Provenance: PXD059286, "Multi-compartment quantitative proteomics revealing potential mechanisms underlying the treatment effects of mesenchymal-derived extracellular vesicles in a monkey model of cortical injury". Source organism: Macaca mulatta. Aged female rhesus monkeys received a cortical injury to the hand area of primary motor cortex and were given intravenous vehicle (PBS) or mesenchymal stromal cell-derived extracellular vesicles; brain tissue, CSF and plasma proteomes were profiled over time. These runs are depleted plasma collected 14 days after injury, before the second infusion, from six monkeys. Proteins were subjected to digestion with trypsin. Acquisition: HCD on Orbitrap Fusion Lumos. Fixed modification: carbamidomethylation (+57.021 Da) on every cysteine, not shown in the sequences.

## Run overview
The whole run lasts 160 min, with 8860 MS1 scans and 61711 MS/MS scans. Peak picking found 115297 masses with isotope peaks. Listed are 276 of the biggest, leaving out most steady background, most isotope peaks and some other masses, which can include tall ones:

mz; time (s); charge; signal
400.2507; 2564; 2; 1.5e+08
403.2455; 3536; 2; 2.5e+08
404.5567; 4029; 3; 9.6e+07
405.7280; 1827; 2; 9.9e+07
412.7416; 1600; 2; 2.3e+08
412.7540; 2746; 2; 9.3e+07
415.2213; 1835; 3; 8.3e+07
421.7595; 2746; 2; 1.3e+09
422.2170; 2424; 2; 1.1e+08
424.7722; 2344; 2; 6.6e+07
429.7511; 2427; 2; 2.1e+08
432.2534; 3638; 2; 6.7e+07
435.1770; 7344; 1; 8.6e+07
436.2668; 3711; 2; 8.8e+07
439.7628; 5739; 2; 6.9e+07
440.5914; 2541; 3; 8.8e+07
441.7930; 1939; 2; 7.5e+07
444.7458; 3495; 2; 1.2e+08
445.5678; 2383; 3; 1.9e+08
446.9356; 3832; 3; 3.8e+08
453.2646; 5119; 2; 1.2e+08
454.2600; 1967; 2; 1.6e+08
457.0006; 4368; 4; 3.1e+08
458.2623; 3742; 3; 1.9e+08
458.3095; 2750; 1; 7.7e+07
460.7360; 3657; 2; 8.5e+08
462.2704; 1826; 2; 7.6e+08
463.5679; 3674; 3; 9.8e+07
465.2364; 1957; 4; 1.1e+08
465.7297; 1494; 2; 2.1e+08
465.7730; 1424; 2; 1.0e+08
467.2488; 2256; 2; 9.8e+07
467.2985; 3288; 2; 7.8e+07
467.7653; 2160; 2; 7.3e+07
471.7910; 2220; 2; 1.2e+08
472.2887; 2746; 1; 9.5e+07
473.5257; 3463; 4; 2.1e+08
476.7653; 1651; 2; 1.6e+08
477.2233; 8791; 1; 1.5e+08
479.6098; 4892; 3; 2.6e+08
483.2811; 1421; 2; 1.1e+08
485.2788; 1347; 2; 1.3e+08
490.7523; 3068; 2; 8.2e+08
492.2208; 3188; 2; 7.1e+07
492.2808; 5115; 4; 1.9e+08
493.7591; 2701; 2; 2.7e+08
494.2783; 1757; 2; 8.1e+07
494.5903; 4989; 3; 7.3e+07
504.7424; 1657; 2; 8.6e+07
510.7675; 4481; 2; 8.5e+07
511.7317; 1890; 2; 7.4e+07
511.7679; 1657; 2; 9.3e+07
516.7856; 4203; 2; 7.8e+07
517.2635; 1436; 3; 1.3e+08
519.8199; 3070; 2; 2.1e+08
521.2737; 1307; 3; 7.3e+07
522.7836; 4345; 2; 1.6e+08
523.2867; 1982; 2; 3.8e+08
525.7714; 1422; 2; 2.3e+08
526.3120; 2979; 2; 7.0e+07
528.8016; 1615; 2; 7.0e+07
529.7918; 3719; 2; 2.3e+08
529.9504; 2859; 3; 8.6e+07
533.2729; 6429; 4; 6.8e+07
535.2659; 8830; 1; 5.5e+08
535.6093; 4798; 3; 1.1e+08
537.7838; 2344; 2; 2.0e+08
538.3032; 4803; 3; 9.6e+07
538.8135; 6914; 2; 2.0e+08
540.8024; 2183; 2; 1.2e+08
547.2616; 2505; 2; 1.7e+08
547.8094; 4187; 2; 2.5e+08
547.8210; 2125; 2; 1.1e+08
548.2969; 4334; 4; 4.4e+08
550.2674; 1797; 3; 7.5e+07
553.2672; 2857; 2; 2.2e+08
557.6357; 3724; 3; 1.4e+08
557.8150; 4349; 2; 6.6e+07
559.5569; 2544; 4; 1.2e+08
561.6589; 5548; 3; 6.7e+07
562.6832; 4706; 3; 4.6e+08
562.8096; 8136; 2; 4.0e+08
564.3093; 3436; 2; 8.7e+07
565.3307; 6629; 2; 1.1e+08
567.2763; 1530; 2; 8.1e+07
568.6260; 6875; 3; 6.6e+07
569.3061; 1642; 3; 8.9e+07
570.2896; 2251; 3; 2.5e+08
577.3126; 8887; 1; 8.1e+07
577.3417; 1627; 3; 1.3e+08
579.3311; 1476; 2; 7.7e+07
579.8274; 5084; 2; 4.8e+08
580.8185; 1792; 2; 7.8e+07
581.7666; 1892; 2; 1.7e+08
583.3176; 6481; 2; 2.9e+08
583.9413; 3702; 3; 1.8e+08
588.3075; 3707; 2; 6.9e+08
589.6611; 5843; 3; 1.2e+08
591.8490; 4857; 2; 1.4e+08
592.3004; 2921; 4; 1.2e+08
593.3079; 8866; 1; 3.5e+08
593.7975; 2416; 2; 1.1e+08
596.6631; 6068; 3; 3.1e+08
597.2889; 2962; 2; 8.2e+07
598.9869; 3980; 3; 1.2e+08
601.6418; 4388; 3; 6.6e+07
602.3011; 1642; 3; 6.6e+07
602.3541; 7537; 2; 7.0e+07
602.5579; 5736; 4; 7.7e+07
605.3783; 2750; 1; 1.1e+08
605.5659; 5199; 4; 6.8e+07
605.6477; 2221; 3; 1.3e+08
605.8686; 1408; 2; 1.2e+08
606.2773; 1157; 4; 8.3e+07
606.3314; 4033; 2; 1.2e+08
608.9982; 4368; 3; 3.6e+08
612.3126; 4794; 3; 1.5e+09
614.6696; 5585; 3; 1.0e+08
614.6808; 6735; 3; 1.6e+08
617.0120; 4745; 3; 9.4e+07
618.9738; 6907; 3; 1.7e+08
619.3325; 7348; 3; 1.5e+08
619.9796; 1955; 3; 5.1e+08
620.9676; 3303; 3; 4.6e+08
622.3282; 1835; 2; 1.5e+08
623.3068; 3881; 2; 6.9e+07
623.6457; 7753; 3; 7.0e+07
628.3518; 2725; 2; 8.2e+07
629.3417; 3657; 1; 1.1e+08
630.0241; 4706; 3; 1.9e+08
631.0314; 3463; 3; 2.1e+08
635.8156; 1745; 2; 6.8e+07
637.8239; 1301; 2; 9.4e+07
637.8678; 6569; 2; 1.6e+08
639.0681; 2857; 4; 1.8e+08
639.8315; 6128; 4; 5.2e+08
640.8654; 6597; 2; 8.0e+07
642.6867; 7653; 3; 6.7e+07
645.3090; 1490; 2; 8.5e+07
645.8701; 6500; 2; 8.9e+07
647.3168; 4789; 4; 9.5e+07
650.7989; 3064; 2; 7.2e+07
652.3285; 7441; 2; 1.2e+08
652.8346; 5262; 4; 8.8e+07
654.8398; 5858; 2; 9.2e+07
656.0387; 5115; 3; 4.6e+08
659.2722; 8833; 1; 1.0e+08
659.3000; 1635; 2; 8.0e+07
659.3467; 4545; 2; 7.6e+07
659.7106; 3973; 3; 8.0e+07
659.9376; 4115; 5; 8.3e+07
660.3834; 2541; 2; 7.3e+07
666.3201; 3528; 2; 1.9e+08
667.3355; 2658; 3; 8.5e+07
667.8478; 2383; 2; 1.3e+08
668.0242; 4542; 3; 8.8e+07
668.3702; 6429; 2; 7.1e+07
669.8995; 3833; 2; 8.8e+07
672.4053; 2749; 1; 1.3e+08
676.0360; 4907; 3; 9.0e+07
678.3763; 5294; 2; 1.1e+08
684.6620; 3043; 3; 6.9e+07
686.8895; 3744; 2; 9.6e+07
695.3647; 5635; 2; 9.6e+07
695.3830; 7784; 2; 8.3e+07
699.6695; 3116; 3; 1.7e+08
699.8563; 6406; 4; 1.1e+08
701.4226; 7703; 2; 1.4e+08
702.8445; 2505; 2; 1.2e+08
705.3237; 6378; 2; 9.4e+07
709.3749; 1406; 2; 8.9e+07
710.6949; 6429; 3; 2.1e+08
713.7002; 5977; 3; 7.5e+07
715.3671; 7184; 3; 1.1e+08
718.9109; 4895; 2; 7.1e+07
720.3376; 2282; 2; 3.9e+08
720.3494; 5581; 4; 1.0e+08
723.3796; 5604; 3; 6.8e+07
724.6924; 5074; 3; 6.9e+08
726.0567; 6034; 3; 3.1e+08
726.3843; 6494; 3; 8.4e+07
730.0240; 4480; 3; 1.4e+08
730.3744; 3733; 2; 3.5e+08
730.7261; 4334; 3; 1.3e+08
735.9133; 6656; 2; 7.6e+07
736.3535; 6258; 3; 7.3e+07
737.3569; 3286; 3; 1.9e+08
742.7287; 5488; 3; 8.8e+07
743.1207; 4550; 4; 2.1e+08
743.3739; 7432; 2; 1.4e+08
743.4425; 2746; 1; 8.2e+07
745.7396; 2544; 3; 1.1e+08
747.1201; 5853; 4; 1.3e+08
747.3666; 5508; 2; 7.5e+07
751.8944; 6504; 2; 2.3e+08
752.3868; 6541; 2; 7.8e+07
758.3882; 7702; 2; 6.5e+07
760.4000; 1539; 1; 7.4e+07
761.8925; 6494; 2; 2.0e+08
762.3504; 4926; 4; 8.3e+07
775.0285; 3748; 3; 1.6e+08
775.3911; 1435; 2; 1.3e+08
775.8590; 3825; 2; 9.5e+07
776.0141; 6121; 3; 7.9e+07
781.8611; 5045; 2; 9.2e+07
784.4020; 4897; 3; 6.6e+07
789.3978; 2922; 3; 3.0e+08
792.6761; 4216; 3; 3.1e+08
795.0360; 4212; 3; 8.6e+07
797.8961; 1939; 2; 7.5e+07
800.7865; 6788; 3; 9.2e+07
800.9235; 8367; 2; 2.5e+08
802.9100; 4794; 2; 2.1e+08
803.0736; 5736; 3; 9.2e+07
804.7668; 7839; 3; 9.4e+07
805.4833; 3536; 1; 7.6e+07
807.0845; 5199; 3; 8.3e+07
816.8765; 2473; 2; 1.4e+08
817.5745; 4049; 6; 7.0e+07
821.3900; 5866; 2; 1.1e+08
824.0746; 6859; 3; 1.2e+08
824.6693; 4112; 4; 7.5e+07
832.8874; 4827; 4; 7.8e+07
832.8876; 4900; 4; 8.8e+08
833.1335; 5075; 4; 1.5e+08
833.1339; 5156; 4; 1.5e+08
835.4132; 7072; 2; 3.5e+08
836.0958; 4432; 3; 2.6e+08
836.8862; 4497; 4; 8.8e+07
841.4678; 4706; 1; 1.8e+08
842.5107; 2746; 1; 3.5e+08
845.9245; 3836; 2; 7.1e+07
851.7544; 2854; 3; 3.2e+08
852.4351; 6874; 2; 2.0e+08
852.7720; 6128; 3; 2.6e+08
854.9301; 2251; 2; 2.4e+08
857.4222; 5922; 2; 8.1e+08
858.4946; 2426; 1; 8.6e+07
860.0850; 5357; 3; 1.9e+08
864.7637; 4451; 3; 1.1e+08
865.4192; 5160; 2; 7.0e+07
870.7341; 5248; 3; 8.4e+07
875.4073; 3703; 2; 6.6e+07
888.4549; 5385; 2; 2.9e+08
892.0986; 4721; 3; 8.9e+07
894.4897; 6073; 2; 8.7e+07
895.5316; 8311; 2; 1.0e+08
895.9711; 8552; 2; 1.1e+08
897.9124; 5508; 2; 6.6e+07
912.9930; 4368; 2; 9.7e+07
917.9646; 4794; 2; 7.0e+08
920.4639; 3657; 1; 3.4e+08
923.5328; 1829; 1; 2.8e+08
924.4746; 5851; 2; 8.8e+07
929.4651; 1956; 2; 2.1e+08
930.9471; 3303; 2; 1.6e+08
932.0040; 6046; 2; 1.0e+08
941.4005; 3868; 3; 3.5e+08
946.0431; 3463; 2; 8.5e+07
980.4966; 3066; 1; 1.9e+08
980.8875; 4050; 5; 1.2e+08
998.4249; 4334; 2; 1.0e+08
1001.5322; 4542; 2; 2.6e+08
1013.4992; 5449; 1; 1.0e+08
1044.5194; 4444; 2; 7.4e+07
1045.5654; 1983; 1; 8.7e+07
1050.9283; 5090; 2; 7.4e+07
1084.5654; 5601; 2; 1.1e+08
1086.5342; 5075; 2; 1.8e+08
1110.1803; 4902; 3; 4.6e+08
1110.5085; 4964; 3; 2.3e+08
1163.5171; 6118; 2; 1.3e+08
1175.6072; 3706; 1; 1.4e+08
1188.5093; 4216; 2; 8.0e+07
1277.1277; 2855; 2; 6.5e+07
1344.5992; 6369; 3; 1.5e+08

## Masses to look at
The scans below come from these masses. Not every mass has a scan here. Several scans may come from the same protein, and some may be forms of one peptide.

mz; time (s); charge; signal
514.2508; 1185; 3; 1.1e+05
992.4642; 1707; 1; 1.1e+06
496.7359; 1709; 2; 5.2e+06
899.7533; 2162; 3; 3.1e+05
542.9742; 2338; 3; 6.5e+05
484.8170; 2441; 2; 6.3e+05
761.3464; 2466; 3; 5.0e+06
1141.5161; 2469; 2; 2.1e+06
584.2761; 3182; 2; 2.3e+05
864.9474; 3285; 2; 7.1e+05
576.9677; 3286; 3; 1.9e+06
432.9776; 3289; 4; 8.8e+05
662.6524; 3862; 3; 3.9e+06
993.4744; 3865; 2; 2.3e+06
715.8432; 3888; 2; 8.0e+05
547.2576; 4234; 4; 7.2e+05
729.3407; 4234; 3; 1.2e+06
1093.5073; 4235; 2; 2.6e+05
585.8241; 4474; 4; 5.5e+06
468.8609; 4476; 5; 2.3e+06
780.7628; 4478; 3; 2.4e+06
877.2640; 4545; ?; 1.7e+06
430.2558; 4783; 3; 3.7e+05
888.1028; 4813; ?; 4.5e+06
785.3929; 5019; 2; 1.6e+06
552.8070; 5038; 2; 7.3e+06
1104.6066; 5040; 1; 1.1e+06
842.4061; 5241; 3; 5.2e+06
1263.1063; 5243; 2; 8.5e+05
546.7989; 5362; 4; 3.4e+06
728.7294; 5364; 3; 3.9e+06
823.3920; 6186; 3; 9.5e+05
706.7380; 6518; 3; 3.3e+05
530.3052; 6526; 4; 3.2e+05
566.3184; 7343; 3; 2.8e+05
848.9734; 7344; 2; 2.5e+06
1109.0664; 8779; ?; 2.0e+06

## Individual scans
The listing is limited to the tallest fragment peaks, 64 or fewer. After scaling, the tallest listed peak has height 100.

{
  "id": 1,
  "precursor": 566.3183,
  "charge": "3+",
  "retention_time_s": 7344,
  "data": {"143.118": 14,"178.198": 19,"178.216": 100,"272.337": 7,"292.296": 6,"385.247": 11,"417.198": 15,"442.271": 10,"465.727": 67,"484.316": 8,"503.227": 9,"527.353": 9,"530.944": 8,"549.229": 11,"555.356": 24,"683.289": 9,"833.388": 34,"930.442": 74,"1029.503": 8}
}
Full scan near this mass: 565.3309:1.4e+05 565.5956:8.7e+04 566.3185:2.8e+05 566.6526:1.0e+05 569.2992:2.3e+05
Potential peptides:
1. GIISALLVPPETEETK (0.90)
Source protein: Apolipoprotein B-100 (APOB, F7CEU1)
Peaks accounted for: y7 at 833.388, y7 2+ at 417.198, y8 at 930.442, y8 2+ at 465.727, y9 at 1029.503, b5 at 442.271, b6 at 555.356, a2 at 143.118, a6 at 527.353, int(IISA) at 385.247, int(PPETEE) at 683.289

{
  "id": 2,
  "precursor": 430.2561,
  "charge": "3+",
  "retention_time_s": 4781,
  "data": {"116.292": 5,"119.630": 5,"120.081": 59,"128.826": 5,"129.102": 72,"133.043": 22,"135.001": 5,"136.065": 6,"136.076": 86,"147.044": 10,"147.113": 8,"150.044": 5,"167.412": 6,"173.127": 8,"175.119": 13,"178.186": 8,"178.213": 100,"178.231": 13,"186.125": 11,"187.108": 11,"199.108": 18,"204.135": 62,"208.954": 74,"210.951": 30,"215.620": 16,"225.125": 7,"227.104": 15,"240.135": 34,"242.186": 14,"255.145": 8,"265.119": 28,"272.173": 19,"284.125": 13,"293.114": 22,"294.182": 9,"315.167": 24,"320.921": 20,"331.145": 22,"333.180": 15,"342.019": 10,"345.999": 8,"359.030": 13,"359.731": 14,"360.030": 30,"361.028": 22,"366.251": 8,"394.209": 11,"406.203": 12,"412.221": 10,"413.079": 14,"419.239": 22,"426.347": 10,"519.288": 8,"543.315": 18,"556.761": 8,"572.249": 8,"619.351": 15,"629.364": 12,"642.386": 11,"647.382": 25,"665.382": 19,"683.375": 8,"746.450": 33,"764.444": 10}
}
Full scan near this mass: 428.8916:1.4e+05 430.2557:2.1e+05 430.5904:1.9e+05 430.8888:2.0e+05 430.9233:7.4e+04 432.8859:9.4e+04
Potential peptides:
1. YELKLVIPEGK (0.99)
Source protein: Apolipoprotein B-100 (APOB, F7CEU1)
Peaks accounted for: y1 at 147.113, y2 at 204.135, y3 at 333.180, y4 2+ at 215.620, y5 at 543.315, y6 at 642.386, b2 at 293.114, b3 at 406.203, b5 at 647.382, b6 at 746.450, y1-H2O at 129.102, y2-H2O at 186.125, y2-NH3 at 187.108, y3-H2O at 315.167, y4-H2O at 412.221, b5-H2O at 629.364, a2 at 265.119, int(PEG) at 284.125, imm(Y) at 136.076

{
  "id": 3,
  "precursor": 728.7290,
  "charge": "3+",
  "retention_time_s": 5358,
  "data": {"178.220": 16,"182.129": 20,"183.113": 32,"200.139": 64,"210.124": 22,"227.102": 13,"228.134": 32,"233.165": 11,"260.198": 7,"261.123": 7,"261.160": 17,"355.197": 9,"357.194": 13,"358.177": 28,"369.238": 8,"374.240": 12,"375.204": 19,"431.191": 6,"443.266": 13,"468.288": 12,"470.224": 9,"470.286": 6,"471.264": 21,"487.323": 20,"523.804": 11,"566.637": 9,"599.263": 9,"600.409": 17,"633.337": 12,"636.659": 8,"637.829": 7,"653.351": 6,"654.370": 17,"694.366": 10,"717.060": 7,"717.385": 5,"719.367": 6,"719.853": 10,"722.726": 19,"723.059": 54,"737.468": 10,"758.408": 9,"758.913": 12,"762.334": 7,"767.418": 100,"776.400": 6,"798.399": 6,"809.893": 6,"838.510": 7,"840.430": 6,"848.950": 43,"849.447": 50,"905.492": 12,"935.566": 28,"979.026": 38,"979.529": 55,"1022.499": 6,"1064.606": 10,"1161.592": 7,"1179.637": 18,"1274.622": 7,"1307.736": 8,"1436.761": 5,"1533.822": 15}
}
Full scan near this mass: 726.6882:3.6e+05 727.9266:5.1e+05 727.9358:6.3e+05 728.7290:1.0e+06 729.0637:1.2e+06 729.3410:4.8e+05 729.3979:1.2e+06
Potential peptides:
1. QVFLYPEKDEPTHILNIK (0.99)
Source protein: Apolipoprotein B-100 (APOB, F7CEU1)
Peaks accounted for: y2 at 260.198, y3 at 374.240, y4 at 487.323, y5 at 600.409, y6 at 737.468, y6 2+ at 369.238, y7 at 838.510, y8 at 935.566, y8 2+ at 468.288, y9 at 1064.606, y10 at 1179.637, y11 at 1307.736, y11 2+ at 654.370, y13 at 1533.822, y13 2+ at 767.418, y14 2+ at 848.950, y15 2+ at 905.492, y16 2+ at 979.026, b2 at 228.134, b3 at 375.204, y9-H2O 2+ at 523.804, y13-H2O 2+ at 758.408, b2-H2O at 210.124, b3-H2O at 357.194, b3-NH3 at 358.177, b4-NH3 at 471.264, b5-H2O at 633.337, b14-H2O 2+ at 840.430, a2 at 200.139, prec-H2O 3+ at 722.726, prec-NH3 3+ at 723.059, int(PE) at 227.102, int(FL-CO) at 233.165, int(YP) at 261.123, int(FL) at 261.160, int(PEK) at 355.197, int(PEKD) at 470.224, int(PEKDE) at 599.263, y13-H2O 2+ 13C at 758.913, y14 2+ 13C at 849.447, y16 2+ 13C at 979.529

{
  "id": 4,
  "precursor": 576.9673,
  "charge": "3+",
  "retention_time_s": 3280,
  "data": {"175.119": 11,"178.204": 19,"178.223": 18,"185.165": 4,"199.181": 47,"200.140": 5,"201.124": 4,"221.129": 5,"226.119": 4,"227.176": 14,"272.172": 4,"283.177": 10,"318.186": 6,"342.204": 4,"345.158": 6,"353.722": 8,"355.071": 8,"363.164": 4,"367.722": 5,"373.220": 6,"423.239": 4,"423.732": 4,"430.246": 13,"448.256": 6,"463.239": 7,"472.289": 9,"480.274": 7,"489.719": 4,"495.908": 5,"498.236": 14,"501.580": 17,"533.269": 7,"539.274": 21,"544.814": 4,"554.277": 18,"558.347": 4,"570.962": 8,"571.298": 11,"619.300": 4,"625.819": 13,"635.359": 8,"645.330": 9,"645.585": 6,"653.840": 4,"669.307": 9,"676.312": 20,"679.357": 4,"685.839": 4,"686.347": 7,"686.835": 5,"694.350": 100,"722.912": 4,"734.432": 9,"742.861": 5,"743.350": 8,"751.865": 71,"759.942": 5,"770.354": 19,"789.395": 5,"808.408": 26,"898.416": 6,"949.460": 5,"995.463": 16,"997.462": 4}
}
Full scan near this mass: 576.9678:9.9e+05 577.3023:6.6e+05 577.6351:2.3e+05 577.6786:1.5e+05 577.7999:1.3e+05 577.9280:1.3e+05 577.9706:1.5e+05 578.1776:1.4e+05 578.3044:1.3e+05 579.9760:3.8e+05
Potential peptides:
1. LLDHRVPQTDMTFR (0.99)
Source protein: Apolipoprotein B-100 (APOB, F7CEU1)
Peaks accounted for: y1 at 175.119, y3 at 423.239, y4 at 554.277, y5 at 669.307, y6 at 770.354, y7 at 898.416, y8 at 995.463, y8 2+ at 498.236, y10 2+ at 625.819, y11 2+ at 694.350, y11 3+ at 463.239, y12 2+ at 751.865, y12 3+ at 501.580, y13 2+ at 808.408, y13 3+ at 539.274, b2 at 227.176, b3 at 342.204, b5 at 635.359, b5 2+ at 318.186, b6 at 734.432, b6 2+ at 367.722, b8 2+ at 480.274, b11 2+ at 653.840, y8-NH3 2+ at 489.719, y11-NH3 2+ at 685.839, y12-H2O 2+ at 742.861, y12-NH3 2+ at 743.350, b11-NH3 2+ at 645.330, a2 at 199.181, prec-H2O 3+ at 570.962, prec-NH3 3+ at 571.298, int(PQ) at 226.119

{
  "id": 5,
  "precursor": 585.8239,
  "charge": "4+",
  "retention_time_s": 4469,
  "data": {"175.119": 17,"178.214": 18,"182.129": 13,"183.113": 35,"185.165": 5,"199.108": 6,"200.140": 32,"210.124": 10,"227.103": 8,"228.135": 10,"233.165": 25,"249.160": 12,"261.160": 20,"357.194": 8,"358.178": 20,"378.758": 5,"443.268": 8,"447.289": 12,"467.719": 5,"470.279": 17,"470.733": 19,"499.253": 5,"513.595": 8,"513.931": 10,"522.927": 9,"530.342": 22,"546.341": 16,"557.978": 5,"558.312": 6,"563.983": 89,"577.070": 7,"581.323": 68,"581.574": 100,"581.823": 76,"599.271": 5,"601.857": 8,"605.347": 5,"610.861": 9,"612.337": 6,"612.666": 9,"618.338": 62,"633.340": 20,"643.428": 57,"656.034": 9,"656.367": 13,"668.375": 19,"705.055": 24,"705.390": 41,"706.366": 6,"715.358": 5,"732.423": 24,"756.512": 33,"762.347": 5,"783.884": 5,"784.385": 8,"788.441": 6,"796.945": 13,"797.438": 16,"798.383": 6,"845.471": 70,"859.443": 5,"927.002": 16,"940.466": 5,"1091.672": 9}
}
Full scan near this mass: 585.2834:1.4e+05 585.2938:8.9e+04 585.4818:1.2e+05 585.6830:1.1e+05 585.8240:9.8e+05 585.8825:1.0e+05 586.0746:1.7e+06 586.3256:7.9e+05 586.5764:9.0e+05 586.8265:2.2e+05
Relative to scan 3, the neutral mass is about 156.10 Da heavier. Shared peaks include scan 3's b2. Shifted by that mass, divided by the ion's charge: scan 3's y3 to 530.342 (y4 here), y4 to 643.428 (y5 here), y5 to 756.512 (y6 here), y6 2+ to 447.289 (y7 2+ here), y8 to 1091.672 (y9 here).
Potential peptides:
1. QVFLYPEKDEPTHILNIKR (0.99)
Source protein: Apolipoprotein B-100 (APOB, F7CEU1)
Peaks accounted for: y1 at 175.119, y4 at 530.342, y5 at 643.428, y6 at 756.512, y6 2+ at 378.758, y7 2+ at 447.289, y9 at 1091.672, y9 2+ at 546.341, y10 2+ at 610.861, y11 2+ at 668.375, y12 2+ at 732.423, y13 2+ at 796.945, y14 2+ at 845.471, y14 3+ at 563.983, y15 2+ at 927.002, y15 3+ at 618.338, y16 3+ at 656.034, y17 3+ at 705.055, b2 at 228.135, y10-H2O 2+ at 601.857, b2-H2O at 210.124, b3-H2O at 357.194, b3-NH3 at 358.178, b4-H2O at 470.279, b5-H2O at 633.340, b7-H2O at 859.443, b12-H2O 2+ at 715.358, b13-H2O 2+ at 783.884, b13-NH3 2+ at 784.385, a2 at 200.140, prec-H2O 4+ at 581.323, prec-NH3 4+ at 581.574, int(PT) at 199.108, int(PE) at 227.103, int(FL-CO) at 233.165, int(FL) at 261.160, int(PEKDE) at 599.271, prec-NH3 4+ 13C at 581.823, y16 3+ 13C at 656.367, y17 3+ 13C at 705.390

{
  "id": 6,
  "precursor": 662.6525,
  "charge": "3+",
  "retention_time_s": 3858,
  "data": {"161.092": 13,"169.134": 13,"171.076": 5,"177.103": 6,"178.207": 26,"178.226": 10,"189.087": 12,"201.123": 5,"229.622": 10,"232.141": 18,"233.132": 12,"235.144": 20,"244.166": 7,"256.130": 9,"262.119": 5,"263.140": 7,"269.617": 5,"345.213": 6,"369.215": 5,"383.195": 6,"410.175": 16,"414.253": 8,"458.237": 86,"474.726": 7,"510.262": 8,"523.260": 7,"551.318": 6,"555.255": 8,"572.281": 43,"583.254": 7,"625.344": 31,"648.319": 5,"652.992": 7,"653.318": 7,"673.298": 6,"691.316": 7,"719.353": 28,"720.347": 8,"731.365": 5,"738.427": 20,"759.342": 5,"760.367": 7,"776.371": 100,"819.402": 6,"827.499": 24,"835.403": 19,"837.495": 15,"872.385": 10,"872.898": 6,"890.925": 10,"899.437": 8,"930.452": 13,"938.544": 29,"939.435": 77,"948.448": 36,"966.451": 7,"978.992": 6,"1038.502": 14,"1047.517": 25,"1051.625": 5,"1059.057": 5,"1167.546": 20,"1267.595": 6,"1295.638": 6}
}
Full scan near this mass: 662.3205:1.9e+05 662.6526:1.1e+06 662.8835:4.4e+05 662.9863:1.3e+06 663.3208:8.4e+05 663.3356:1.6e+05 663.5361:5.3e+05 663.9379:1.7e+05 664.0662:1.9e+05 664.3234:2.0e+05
Potential peptides:
1. TSQCTLKEVYGFNPEGR (0.99)
Source protein: Apolipoprotein B-100 (APOB, F7CEU1)
Peaks accounted for: y2 at 232.141, y4 at 458.237, y4 2+ at 229.622, y5 at 572.281, y6 at 719.353, y7 at 776.371, y8 at 939.435, y9 at 1038.502, y10 at 1167.546, y11 at 1295.638, y11 2+ at 648.319, y14 2+ at 835.403, y15 2+ at 899.437, b2 at 189.087, b6 at 691.316, b7 at 819.402, b8 at 948.448, b8 2+ at 474.726, b9 at 1047.517, b11 at 1267.595, y5-NH3 at 555.255, y7-NH3 at 759.342, y15-NH3 2+ at 890.925, b2-H2O at 171.076, b6-H2O at 673.298, a2 at 161.092, int(VY-CO) at 235.144, int(FN) at 262.119, int(VY) at 263.140

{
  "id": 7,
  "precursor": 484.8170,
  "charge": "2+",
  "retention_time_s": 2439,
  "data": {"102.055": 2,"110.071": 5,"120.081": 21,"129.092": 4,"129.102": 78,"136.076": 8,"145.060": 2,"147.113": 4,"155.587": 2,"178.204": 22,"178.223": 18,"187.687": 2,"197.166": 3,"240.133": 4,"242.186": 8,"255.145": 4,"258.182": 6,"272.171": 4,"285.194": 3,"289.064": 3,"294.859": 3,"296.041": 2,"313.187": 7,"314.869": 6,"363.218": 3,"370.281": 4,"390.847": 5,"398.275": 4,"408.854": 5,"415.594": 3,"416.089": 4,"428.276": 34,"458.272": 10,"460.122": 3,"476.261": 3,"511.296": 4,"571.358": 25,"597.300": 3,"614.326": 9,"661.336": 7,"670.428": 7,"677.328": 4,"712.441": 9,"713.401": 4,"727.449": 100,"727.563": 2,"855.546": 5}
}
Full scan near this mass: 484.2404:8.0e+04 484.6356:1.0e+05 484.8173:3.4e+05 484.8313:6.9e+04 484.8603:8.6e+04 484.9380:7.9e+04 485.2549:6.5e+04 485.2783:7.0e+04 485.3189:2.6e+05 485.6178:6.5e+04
Potential peptides:
1. IKGVISVPR (0.99)
Source protein: Apolipoprotein B-100 (APOB, F7CEU1)
Peaks accounted for: y2 at 272.171, y4 at 458.272, y5 at 571.358, y6 at 670.428, y7 at 727.449, y8 at 855.546, y8 2+ at 428.276, b2 at 242.186, b4 at 398.275, y2-NH3 at 255.145, a4 at 370.281, int(KGV) at 285.194

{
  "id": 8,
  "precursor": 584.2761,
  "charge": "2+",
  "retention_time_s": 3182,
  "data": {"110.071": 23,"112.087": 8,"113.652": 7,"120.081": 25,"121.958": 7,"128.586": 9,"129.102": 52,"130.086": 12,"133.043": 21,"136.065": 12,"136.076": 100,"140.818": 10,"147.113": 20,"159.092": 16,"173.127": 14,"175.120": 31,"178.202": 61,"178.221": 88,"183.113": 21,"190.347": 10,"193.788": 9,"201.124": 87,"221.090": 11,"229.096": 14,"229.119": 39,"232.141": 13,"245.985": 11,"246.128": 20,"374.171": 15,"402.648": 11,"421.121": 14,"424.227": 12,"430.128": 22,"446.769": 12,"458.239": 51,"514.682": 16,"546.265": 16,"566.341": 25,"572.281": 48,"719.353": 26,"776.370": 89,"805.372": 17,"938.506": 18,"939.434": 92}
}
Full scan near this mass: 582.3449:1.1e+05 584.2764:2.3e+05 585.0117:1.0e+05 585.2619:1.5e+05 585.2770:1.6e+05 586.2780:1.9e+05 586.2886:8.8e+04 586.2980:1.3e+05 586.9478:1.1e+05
Compared with scan 6, the neutral mass is about 818.40 Da lighter. The peaks in common include scan 6's y2, y4, y5, y6, y7 and y8. Moved by the same mass: scan 6's b9 to 229.119 (b2 here).
Potential peptides:
1. EVYGFNPEGR (0.99)
Source protein: Apolipoprotein B-100 (APOB, F7CEU1)
Peaks accounted for: y1 at 175.120, y2 at 232.141, y4 at 458.239, y5 at 572.281, y6 at 719.353, y7 at 776.370, y8 at 939.434, b2 at 229.119, b3-H2O at 374.171, a2 at 201.124, imm(R-NH3) at 112.087, imm(F) at 120.081, imm(Y) at 136.076

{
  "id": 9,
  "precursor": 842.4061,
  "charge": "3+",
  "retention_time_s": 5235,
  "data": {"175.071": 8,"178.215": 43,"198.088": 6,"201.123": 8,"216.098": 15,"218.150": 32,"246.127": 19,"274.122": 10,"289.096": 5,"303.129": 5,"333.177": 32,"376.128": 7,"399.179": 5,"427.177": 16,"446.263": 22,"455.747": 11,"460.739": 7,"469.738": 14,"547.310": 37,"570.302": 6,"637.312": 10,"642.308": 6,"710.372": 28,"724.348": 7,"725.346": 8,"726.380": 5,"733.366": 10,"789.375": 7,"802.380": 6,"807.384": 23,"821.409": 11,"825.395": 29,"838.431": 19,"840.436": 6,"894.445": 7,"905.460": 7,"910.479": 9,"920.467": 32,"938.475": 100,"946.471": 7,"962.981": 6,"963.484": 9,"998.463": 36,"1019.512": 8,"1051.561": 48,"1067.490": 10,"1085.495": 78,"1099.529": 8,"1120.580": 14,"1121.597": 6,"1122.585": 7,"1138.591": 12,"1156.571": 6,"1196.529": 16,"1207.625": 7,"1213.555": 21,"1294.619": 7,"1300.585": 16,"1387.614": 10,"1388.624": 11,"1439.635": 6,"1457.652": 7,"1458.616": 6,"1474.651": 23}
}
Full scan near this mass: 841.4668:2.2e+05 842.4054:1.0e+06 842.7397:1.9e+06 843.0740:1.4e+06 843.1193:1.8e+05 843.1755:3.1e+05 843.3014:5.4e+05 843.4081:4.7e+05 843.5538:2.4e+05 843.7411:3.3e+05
Potential peptides:
1. GMTHPLSTLISSSQSCQYTLDAK (0.99)
Source protein: Apolipoprotein B-100 (APOB, F7CEU1)
Peaks accounted for: y2 at 218.150, y3 at 333.177, y4 at 446.263, y5 at 547.310, y6 at 710.372, y7 at 838.431, y8 at 998.463, y9 at 1085.495, y10 at 1213.555, y11 at 1300.585, y12 at 1387.614, y13 at 1474.651, b4 at 427.177, b6 at 637.312, b7 at 724.348, b8 at 825.395, b9 at 938.475, b9 2+ at 469.738, b10 at 1051.561, b11 at 1138.591, y2-NH3 at 201.123, y7-NH3 at 821.409, y9-H2O at 1067.490, y10-NH3 at 1196.529, b8-H2O at 807.384, b9-H2O at 920.467, b9-H2O 2+ at 460.739, b11-H2O at 1120.580, b12-H2O at 1207.625, a4 at 399.179, a9 at 910.479, int(SS) at 175.071, int(SQ-H2O) at 198.088, int(SQ) at 216.098, int(CQ) at 289.096, int(SSQ) at 303.129, int(QSC) at 376.128, y12 13C at 1388.624

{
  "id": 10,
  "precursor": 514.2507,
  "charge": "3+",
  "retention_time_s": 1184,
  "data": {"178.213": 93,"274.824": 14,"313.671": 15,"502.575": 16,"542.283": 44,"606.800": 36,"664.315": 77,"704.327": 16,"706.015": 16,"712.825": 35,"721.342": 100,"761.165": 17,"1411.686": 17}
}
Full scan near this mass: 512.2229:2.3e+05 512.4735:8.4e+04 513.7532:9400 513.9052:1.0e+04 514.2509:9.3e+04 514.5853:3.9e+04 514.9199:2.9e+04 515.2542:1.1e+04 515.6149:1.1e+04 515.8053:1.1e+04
Potential peptides:
1. VNDESTEGRKSYR (0.90)
Source protein: Apolipoprotein B-100 (APOB, F7CEU1)
Peaks accounted for: y9 2+ at 542.283, y10 2+ at 606.800, y11 2+ at 664.315, y12 2+ at 721.342, y12-NH3 2+ at 712.825

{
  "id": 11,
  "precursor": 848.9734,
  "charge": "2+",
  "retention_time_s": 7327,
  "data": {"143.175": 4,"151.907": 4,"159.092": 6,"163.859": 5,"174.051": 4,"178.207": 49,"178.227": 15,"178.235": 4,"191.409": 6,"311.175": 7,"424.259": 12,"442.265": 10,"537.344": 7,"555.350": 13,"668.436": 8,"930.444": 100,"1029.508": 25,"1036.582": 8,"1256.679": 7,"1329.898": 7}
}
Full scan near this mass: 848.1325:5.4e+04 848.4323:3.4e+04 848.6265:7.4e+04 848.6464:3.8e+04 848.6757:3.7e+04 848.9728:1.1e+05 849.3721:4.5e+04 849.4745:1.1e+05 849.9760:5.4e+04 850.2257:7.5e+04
Same neutral mass as scan 1, at another charge and at about the same time. Recurring here: scan 1's b5, b6, y8 and y9.
Potential peptides:
1. GIISALLVPPETEETK (0.90)
Source protein: Apolipoprotein B-100 (APOB, F7CEU1)
Peaks accounted for: y8 at 930.444, y9 at 1029.508, b5 at 442.265, b6 at 555.350, b7 at 668.436, b5-H2O at 424.259, b6-H2O at 537.344

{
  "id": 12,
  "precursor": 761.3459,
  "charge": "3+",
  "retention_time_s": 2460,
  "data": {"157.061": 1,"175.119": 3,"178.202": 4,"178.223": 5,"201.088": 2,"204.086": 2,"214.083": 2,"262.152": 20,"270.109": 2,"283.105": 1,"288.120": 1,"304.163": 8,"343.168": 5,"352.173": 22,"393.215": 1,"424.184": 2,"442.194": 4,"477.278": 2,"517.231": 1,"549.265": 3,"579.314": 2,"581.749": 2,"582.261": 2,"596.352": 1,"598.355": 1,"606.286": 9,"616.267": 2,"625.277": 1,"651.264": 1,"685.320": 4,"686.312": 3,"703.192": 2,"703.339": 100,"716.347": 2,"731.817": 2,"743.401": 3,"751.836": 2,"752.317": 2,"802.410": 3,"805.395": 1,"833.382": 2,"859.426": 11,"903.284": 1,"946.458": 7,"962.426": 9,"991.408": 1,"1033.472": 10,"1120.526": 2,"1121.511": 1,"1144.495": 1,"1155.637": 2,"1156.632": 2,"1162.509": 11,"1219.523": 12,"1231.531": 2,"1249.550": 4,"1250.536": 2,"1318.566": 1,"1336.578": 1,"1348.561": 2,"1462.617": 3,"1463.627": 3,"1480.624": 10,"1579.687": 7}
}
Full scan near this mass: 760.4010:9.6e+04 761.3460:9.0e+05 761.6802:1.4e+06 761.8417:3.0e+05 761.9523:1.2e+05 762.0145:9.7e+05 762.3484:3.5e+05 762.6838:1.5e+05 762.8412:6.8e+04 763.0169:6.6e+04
Potential peptides:
1. KYTYNYEAESSSGVPGTADSR (0.99)
Source protein: Apolipoprotein B-100 (APOB, F7CEU1)
Peaks accounted for: y1 at 175.119, y2 at 262.152, y5 at 549.265, y6 at 606.286, y7 at 703.339, y7 2+ at 352.173, y8 at 802.410, y9 at 859.426, y10 at 946.458, y12 at 1120.526, b3 at 393.215, b6 at 833.382, b7 at 962.426, b8 at 1033.472, b8 2+ at 517.231, b9 at 1162.509, b9 2+ at 581.749, b10 at 1249.550, b10 2+ at 625.277, b11 at 1336.578, b13 at 1480.624, b14 at 1579.687, y7-H2O at 685.320, y7-NH3 at 686.312, y7-H2O 2+ at 343.168, b9-H2O at 1144.495, b10-H2O at 1231.531, b10-H2O 2+ at 616.267, b11-H2O at 1318.566, b13-H2O at 1462.617, b13-H2O 2+ at 731.817, a6 at 805.395, int(EA) at 201.088, int(AES-H2O) at 270.109, int(AES) at 288.120, int(PGTAD) at 442.194, b13-H2O 13C at 1463.627

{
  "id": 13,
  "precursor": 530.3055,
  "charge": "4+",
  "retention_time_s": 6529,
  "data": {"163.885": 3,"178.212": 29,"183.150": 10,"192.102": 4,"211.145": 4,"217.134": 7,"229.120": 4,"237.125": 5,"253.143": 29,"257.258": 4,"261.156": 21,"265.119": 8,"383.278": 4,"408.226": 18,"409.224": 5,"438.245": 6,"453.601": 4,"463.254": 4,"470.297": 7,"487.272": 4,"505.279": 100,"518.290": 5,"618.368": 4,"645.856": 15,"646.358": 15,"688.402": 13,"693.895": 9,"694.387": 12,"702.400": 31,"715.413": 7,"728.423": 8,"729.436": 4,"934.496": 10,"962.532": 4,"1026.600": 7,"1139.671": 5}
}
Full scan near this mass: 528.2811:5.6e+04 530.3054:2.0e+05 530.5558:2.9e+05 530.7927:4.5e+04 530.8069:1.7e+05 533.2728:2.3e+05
Potential peptides:
1. YTLNKNSLKVEIPLPFGGK (0.90)
Source protein: Apolipoprotein B-100 (APOB, F7CEU1)
Peaks accounted for: y3 at 261.156, y4 at 408.226, y5 at 505.279, y5 2+ at 253.143, y6 at 618.368, y7 at 715.413, b2 at 265.119, b8 at 934.496, b11 2+ at 645.856, b12 2+ at 702.400, b12-NH3 2+ at 693.895, a2 at 237.125, int(IP-CO) at 183.150, int(IP) at 211.145, int(VE) at 229.120, int(LKVE) at 470.297, b11 2+ 13C at 646.358

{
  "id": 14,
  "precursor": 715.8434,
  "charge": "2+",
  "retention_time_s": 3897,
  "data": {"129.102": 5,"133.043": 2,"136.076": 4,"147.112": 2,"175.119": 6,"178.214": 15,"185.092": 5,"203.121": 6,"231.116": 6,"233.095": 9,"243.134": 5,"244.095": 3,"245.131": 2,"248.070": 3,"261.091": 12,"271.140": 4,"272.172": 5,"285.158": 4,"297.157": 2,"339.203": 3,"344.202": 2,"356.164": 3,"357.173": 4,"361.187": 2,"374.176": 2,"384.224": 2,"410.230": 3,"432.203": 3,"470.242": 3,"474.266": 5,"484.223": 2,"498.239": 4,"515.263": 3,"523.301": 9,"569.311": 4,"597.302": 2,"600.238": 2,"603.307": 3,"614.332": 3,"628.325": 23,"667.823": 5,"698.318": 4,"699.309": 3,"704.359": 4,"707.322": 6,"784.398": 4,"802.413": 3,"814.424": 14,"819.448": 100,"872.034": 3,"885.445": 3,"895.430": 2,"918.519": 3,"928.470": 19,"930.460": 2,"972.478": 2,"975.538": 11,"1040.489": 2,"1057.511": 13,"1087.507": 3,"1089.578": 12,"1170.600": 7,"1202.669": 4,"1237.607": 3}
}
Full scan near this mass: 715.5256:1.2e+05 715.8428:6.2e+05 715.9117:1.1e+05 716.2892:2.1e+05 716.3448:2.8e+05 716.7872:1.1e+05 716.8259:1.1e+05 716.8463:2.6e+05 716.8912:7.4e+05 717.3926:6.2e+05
Potential peptides:
1. EMLENVSPVCPR (0.99)
Source protein: Apolipoprotein B-100 (APOB, F7CEU1)
Peaks accounted for: y1 at 175.119, y2 at 272.172, y3 at 432.203, y5 at 628.325, y7 at 814.424, y8 at 928.470, y9 at 1057.511, y10 at 1170.600, b2 at 261.091, b3 at 374.176, y9-NH3 at 1040.489, b3-H2O at 356.164, b5-NH3 at 600.238, b6-H2O at 698.318, b6-NH3 at 699.309, a2 at 233.095, imm(C(cam)) at 133.043

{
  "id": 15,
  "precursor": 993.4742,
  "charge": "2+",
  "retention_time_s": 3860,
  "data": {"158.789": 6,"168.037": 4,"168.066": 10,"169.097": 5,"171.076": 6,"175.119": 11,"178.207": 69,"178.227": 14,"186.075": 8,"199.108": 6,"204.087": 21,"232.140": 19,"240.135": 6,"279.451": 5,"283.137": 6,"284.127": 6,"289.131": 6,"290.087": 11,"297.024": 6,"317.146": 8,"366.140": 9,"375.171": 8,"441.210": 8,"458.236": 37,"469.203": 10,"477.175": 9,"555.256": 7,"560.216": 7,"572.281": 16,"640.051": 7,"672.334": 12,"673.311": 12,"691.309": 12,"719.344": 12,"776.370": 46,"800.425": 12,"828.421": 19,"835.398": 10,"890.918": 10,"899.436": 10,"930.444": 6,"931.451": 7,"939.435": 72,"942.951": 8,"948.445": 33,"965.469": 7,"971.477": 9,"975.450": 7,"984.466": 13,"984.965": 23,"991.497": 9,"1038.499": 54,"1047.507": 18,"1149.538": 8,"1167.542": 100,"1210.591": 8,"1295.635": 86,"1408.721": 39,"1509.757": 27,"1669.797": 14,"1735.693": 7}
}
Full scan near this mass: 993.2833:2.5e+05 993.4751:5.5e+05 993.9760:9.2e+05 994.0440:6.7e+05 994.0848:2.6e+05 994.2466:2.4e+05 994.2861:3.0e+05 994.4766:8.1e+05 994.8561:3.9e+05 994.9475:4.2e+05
Same neutral mass as scan 6, in a different charge state and at about the same time. Recurring here: scan 6's y6, y7, y8, y9, y10, y11, y14 2+ and y15 2+.
Potential peptides:
1. TSQCTLKEVYGFNPEGR (0.99)
Source protein: Apolipoprotein B-100 (APOB, F7CEU1)
Peaks accounted for: y1 at 175.119, y2 at 232.140, y4 at 458.236, y5 at 572.281, y6 at 719.344, y7 at 776.370, y8 at 939.435, y9 at 1038.499, y10 at 1167.542, y11 at 1295.635, y12 at 1408.721, y13 at 1509.757, y14 at 1669.797, y14 2+ at 835.398, y15 2+ at 899.436, y16 2+ at 942.951, b3 at 317.146, b4 at 477.175, b6 at 691.309, b8 at 948.445, b9 at 1047.507, b10 at 1210.591, y4-NH3 at 441.210, y5-NH3 at 555.256, y10-H2O at 1149.538, y15-NH3 2+ at 890.918, b2-H2O at 171.076, b5-H2O at 560.216, b8-H2O at 930.444, prec-H2O 2+ at 984.466, prec-NH3 2+ at 984.965, int(CTL) at 375.171, b8-H2O 13C at 931.451

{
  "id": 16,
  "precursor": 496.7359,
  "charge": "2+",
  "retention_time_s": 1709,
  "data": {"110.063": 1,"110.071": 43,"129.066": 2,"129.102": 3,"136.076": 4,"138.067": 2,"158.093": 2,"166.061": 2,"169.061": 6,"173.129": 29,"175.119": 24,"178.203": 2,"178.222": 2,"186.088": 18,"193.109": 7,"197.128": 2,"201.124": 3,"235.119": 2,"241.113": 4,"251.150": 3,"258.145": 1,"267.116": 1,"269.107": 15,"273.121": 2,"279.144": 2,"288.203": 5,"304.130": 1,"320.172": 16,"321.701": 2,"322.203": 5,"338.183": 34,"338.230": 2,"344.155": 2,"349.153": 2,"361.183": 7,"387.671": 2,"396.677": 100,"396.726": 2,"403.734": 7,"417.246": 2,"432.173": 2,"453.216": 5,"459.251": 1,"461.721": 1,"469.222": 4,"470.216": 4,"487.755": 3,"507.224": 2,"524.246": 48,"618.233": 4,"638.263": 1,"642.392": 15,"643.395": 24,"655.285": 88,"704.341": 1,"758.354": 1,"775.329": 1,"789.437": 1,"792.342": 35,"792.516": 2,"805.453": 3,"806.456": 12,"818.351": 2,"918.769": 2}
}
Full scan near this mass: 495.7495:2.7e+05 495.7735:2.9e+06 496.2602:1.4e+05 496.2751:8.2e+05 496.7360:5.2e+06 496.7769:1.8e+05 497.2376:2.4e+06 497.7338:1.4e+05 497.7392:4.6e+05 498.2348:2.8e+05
Potential peptides:
1. SLHMYADR (0.99)
Source protein: Apolipoprotein B-100 (APOB, F7CEU1)
Peaks accounted for: y1 at 175.119, y3 at 361.183, y4 at 524.246, y5 at 655.285, y6 at 792.342, y6 2+ at 396.677, y7 2+ at 453.216, b2 at 201.124, b3 at 338.183, b4 at 469.222, b7 at 818.351, y1-NH3 at 158.093, y2-NH3 at 273.121, y3-NH3 at 344.155, y4-NH3 at 507.224, y5-NH3 at 638.263, y6-H2O 2+ at 387.671, b3-H2O at 320.172, a2 at 173.129, int(HM-CO) at 241.113, int(LH) at 251.150, int(HM) at 269.107, int(HMY) at 432.173, imm(H) at 110.071, imm(Y) at 136.076

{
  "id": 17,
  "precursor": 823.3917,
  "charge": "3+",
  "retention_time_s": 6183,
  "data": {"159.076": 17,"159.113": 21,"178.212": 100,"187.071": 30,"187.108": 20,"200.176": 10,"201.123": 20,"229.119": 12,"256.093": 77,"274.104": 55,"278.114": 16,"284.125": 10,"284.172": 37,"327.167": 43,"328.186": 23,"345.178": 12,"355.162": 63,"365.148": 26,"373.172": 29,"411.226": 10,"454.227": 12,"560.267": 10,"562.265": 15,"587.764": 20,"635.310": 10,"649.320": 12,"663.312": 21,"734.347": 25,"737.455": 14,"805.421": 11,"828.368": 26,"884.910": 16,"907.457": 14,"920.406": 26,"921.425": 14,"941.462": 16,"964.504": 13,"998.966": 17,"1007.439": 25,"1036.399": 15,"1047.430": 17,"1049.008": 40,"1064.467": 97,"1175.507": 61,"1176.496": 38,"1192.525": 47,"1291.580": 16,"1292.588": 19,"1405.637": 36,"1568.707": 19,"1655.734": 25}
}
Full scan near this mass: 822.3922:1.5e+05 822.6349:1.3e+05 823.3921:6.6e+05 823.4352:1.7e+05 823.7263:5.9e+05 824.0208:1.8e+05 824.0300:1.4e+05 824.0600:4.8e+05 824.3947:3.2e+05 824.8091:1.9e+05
Potential peptides:
1. ADSVVDLLSYNVQGSGEATYDHK (0.99)
Source protein: Apolipoprotein B-100 (APOB, F7CEU1)
Peaks accounted for: y2 at 284.172, y4 at 562.265, y5 at 663.312, y6 at 734.347, y8 at 920.406, y9 at 1007.439, y10 at 1064.467, y11 at 1192.525, y12 at 1291.580, y13 at 1405.637, y14 at 1568.707, y15 at 1655.734, y15 2+ at 828.368, y16 2+ at 884.910, y17 2+ at 941.462, y18 2+ at 998.966, b2 at 187.071, b3 at 274.104, b4 at 373.172, y10-NH3 at 1047.430, y11-NH3 at 1175.507, y11-H2O 2+ at 587.764, b3-H2O at 256.093, b4-H2O at 355.162, b5-H2O at 454.227, a2 at 159.076, a4 at 345.178, int(SV-CO) at 159.113, int(SV) at 187.108, int(LS) at 201.123, int(DL) at 229.119, int(YN) at 278.114, int(VDL) at 328.186, int(SYN) at 365.148, y12 13C at 1292.588

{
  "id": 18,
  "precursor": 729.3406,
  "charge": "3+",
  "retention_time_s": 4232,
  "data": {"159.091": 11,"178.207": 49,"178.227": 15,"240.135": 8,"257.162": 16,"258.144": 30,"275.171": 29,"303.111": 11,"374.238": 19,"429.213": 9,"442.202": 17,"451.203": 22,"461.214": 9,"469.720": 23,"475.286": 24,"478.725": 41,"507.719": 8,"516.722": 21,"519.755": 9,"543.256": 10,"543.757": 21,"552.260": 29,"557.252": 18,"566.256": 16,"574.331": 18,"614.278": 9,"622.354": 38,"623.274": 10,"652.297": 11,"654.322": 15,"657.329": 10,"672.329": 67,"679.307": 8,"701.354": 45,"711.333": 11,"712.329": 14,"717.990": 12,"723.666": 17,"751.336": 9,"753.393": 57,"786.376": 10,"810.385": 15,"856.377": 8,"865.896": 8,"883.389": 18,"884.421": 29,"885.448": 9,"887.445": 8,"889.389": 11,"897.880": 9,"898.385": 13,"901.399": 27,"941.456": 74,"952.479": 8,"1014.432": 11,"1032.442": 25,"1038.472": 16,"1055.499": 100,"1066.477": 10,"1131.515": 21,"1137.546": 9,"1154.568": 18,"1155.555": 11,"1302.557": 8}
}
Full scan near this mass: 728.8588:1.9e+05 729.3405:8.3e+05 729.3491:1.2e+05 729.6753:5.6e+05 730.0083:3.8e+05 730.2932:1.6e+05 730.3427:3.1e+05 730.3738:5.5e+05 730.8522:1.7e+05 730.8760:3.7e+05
Potential peptides:
1. EDKREQDMVNGMMFTVQK (0.99)
Source protein: Apolipoprotein B-100 (APOB, F7CEU1)
Peaks accounted for: y2 at 275.171, y3 at 374.238, y4 at 475.286, y5 at 622.354, y6 at 753.393, y8 at 941.456, y9 at 1055.499, y10 at 1154.568, b6 at 786.376, b7 at 901.399, b7 2+ at 451.203, b8 at 1032.442, b8 2+ at 516.722, b9 at 1131.515, b9 2+ at 566.256, b10 2+ at 623.274, b11 at 1302.557, y2-H2O at 257.162, y2-NH3 at 258.144, y9-NH3 at 1038.472, y10-NH3 at 1137.546, b7-H2O at 883.389, b7-H2O 2+ at 442.202, b8-H2O at 1014.432, b8-H2O 2+ at 507.719, b9-H2O 2+ at 557.252, b10-H2O 2+ at 614.278, b15-H2O 2+ at 897.880, b15-NH3 2+ at 898.385, prec-NH3 3+ at 723.666, int(NGM) at 303.111

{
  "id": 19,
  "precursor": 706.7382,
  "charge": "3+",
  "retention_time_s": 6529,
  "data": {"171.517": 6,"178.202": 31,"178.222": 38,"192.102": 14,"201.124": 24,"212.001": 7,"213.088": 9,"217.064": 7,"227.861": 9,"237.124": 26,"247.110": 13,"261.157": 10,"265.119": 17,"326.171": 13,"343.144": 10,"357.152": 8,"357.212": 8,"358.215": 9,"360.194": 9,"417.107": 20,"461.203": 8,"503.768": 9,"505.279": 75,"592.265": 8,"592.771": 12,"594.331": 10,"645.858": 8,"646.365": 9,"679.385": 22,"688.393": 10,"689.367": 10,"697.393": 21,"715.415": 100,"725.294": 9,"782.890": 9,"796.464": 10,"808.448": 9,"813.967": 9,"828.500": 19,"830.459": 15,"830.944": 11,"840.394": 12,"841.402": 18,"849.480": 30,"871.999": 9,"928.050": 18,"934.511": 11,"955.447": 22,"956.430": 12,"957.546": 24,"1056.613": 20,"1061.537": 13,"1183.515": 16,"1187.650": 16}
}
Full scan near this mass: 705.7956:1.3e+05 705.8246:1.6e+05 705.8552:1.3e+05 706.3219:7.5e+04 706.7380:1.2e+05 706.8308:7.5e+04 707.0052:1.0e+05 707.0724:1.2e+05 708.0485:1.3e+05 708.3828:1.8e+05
The same neutral mass as scan 13, in a different charge state and at about the same time. Recurring here: scan 13's b2, b8, b11 2+, y3, y5 and y7.
Potential peptides:
1. YTLNKNSLKVEIPLPFGGK (0.99)
Source protein: Apolipoprotein B-100 (APOB, F7CEU1)
Peaks accounted for: y3 at 261.157, y5 at 505.279, y7 at 715.415, y7 2+ at 358.215, y8 at 828.500, y9 at 957.546, y10 at 1056.613, b2 at 265.119, b8 at 934.511, b11 2+ at 645.858, b2-H2O at 247.110, b3-H2O at 360.194, a2 at 237.124, int(KVE) at 357.212, b11 2+ 13C at 646.365

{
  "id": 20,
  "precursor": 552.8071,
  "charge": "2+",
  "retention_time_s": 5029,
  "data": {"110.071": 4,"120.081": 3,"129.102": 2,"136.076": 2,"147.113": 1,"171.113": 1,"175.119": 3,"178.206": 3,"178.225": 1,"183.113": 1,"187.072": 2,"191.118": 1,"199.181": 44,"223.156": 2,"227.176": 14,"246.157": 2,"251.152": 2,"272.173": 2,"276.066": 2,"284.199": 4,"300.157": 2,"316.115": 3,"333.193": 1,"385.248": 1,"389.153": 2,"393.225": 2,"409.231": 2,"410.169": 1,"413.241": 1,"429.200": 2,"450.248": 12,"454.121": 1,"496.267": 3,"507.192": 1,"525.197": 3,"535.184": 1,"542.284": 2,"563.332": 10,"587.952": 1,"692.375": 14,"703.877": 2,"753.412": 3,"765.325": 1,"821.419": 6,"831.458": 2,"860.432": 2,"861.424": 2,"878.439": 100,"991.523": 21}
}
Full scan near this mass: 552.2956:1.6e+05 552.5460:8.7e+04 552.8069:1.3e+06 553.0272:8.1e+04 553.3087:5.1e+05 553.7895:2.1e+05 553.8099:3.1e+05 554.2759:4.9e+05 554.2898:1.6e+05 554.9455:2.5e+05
Potential peptides:
1. ILGEELGFAR (0.99)
Source protein: Apolipoprotein B-100 (APOB, F7CEU1)
Peaks accounted for: y1 at 175.119, y2 at 246.157, y3 at 393.225, y4 at 450.248, y5 at 563.332, y6 at 692.375, y7 at 821.419, y8 at 878.439, y9 at 991.523, y9 2+ at 496.267, b2 at 227.176, b3 at 284.199, b4 at 413.241, b5 at 542.284, y8-H2O at 860.432, a2 at 199.181, a4 at 385.248, int(LG) at 171.113, int(GE) at 187.072, int(LGE) at 300.157, int(GEE) at 316.115, int(LGEE) at 429.200, imm(F) at 120.081

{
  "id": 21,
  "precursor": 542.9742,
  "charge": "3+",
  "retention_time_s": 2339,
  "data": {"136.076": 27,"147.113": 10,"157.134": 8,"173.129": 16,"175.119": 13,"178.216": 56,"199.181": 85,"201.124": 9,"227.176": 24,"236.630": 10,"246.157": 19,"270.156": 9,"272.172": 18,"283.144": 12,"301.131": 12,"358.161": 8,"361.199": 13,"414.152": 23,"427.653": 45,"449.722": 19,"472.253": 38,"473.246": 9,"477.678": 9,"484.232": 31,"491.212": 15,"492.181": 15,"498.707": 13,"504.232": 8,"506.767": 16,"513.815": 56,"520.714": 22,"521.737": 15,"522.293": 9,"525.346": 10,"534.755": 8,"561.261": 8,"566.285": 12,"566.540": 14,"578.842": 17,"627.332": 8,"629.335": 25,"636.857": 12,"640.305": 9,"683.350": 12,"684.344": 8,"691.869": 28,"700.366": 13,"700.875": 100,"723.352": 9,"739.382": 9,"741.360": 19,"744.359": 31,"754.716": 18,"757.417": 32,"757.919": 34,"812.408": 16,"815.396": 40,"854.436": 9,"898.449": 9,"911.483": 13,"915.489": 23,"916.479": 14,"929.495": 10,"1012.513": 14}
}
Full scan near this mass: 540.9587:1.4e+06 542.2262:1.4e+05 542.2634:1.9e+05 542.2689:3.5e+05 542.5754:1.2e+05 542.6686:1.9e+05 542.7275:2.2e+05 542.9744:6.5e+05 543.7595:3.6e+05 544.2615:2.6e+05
Potential peptides:
1. LIEDLKSKEVPEAR (0.99)
Source protein: Apolipoprotein B-100 (APOB, F7CEU1)
Peaks accounted for: y1 at 175.119, y2 at 246.157, y4 at 472.253, y4 2+ at 236.630, y6 at 700.366, y8 at 915.489, y9 2+ at 522.293, y10 2+ at 578.842, y12 2+ at 700.875, y13 2+ at 757.417, b2 at 227.176, y12-H2O 2+ at 691.869, a2 at 199.181, int(IED) at 358.161, y13 2+ 13C at 757.919

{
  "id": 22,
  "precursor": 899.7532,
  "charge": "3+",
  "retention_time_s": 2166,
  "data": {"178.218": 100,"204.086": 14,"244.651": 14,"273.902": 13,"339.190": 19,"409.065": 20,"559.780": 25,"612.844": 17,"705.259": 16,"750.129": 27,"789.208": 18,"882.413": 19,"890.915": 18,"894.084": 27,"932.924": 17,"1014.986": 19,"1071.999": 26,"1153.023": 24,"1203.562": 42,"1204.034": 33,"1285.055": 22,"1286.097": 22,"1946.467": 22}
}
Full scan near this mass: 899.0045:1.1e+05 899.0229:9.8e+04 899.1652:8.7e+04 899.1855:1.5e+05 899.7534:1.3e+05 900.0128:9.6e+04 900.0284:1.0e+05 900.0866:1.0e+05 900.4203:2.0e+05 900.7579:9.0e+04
Potential peptides:
1. KYTYNYEAESSSGVPGTADSRSATR (0.90)
Source protein: Apolipoprotein B-100 (APOB, F7CEU1)
Peaks accounted for: y6 2+ at 339.190, y11 2+ at 559.780, y19 2+ at 932.924, y22 2+ at 1153.023, y23 2+ at 1203.562, y24 2+ at 1285.055, prec-NH3 3+ at 894.084

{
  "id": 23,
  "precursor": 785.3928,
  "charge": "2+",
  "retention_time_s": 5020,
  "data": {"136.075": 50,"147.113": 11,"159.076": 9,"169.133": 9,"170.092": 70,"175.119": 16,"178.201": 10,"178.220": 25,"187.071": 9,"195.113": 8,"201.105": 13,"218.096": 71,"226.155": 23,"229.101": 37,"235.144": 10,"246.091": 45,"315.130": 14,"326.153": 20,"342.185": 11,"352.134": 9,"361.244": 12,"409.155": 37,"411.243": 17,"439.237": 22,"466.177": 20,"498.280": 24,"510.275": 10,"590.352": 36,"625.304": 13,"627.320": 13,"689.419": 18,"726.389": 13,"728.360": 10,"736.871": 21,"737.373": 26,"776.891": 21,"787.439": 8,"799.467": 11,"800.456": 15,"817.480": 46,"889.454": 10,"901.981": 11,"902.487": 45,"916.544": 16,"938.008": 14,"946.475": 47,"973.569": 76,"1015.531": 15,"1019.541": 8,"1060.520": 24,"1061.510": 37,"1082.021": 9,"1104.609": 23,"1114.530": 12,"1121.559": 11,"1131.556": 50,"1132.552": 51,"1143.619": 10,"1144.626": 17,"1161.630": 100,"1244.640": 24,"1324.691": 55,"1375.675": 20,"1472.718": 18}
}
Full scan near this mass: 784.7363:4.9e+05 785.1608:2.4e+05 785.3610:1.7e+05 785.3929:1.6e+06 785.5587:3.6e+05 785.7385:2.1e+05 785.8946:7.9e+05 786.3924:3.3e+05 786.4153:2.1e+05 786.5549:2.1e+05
Potential peptides:
1. NMYGMGVQVTQTLK (0.99)
Source protein: Apolipoprotein B-100 (APOB, F7CEU1)
Peaks accounted for: y1 at 147.113, y3 at 361.244, y5 at 590.352, y6 at 689.419, y7 at 817.480, y8 at 916.544, y9 at 973.569, y10 at 1104.609, y11 at 1161.630, y12 at 1324.691, b2 at 246.091, b3 at 409.155, b4 at 466.177, y7-H2O at 799.467, y7-NH3 at 800.456, y11-H2O at 1143.619, a2 at 218.096, int(MYG) at 352.134, imm(Y) at 136.075

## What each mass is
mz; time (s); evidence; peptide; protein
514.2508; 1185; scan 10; VNDESTEGRKSYR; APOB
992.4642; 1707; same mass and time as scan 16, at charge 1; SLHMYADR; APOB
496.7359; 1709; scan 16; SLHMYADR; APOB
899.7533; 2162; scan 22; KYTYNYEAESSSGVPGTADSRSATR; APOB
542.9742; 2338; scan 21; LIEDLKSKEVPEAR; APOB
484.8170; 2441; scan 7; IKGVISVPR; APOB
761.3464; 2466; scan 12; KYTYNYEAESSSGVPGTADSR; APOB
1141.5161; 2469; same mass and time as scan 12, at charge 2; KYTYNYEAESSSGVPGTADSR; APOB
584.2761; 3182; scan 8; EVYGFNPEGR; APOB
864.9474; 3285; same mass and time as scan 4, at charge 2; LLDHRVPQTDMTFR; APOB
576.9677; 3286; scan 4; LLDHRVPQTDMTFR; APOB
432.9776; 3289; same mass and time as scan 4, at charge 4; LLDHRVPQTDMTFR; APOB
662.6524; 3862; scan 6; TSQCTLKEVYGFNPEGR; APOB
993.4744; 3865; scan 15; TSQCTLKEVYGFNPEGR; APOB
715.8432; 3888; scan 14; EMLENVSPVCPR; APOB
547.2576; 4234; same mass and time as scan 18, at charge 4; EDKREQDMVNGMMFTVQK; APOB
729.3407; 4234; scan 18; EDKREQDMVNGMMFTVQK; APOB
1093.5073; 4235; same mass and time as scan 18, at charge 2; EDKREQDMVNGMMFTVQK; APOB
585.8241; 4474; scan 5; QVFLYPEKDEPTHILNIKR; APOB
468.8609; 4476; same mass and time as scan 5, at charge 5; QVFLYPEKDEPTHILNIKR; APOB
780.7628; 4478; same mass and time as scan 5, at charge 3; QVFLYPEKDEPTHILNIKR; APOB
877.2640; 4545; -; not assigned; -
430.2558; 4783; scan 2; YELKLVIPEGK; APOB
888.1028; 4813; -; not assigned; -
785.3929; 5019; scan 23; NMYGMGVQVTQTLK; APOB
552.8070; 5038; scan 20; ILGEELGFAR; APOB
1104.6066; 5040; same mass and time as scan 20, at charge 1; ILGEELGFAR; APOB
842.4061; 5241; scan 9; GMTHPLSTLISSSQSCQYTLDAK; APOB
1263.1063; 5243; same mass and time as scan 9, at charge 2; GMTHPLSTLISSSQSCQYTLDAK; APOB
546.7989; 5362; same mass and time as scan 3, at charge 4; QVFLYPEKDEPTHILNIK; APOB
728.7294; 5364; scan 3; QVFLYPEKDEPTHILNIK; APOB
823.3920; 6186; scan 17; ADSVVDLLSYNVQGSGEATYDHK; APOB
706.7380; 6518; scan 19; YTLNKNSLKVEIPLPFGGK; APOB
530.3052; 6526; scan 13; YTLNKNSLKVEIPLPFGGK; APOB
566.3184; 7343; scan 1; GIISALLVPPETEETK; APOB
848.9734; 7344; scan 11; GIISALLVPPETEETK; APOB
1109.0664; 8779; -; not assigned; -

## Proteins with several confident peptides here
- Scans 1, 2, 3, 4, 5, 6, 7, 8, 9, 10, 11, 12, 13, 14, 15, 16, 17, 18, 19, 20, 21, 22 and 23: 20 peptides of Apolipoprotein B-100 (APOB, F7CEU1). These scans cover residues 26-37, 47-71, 90-106, 125-170, 226-248, 270-283, 739-770, 775-784, 1075-1087, 1116-1124, 1199-1220, 1283-1301 and 1389-1411 of its 4555 residues.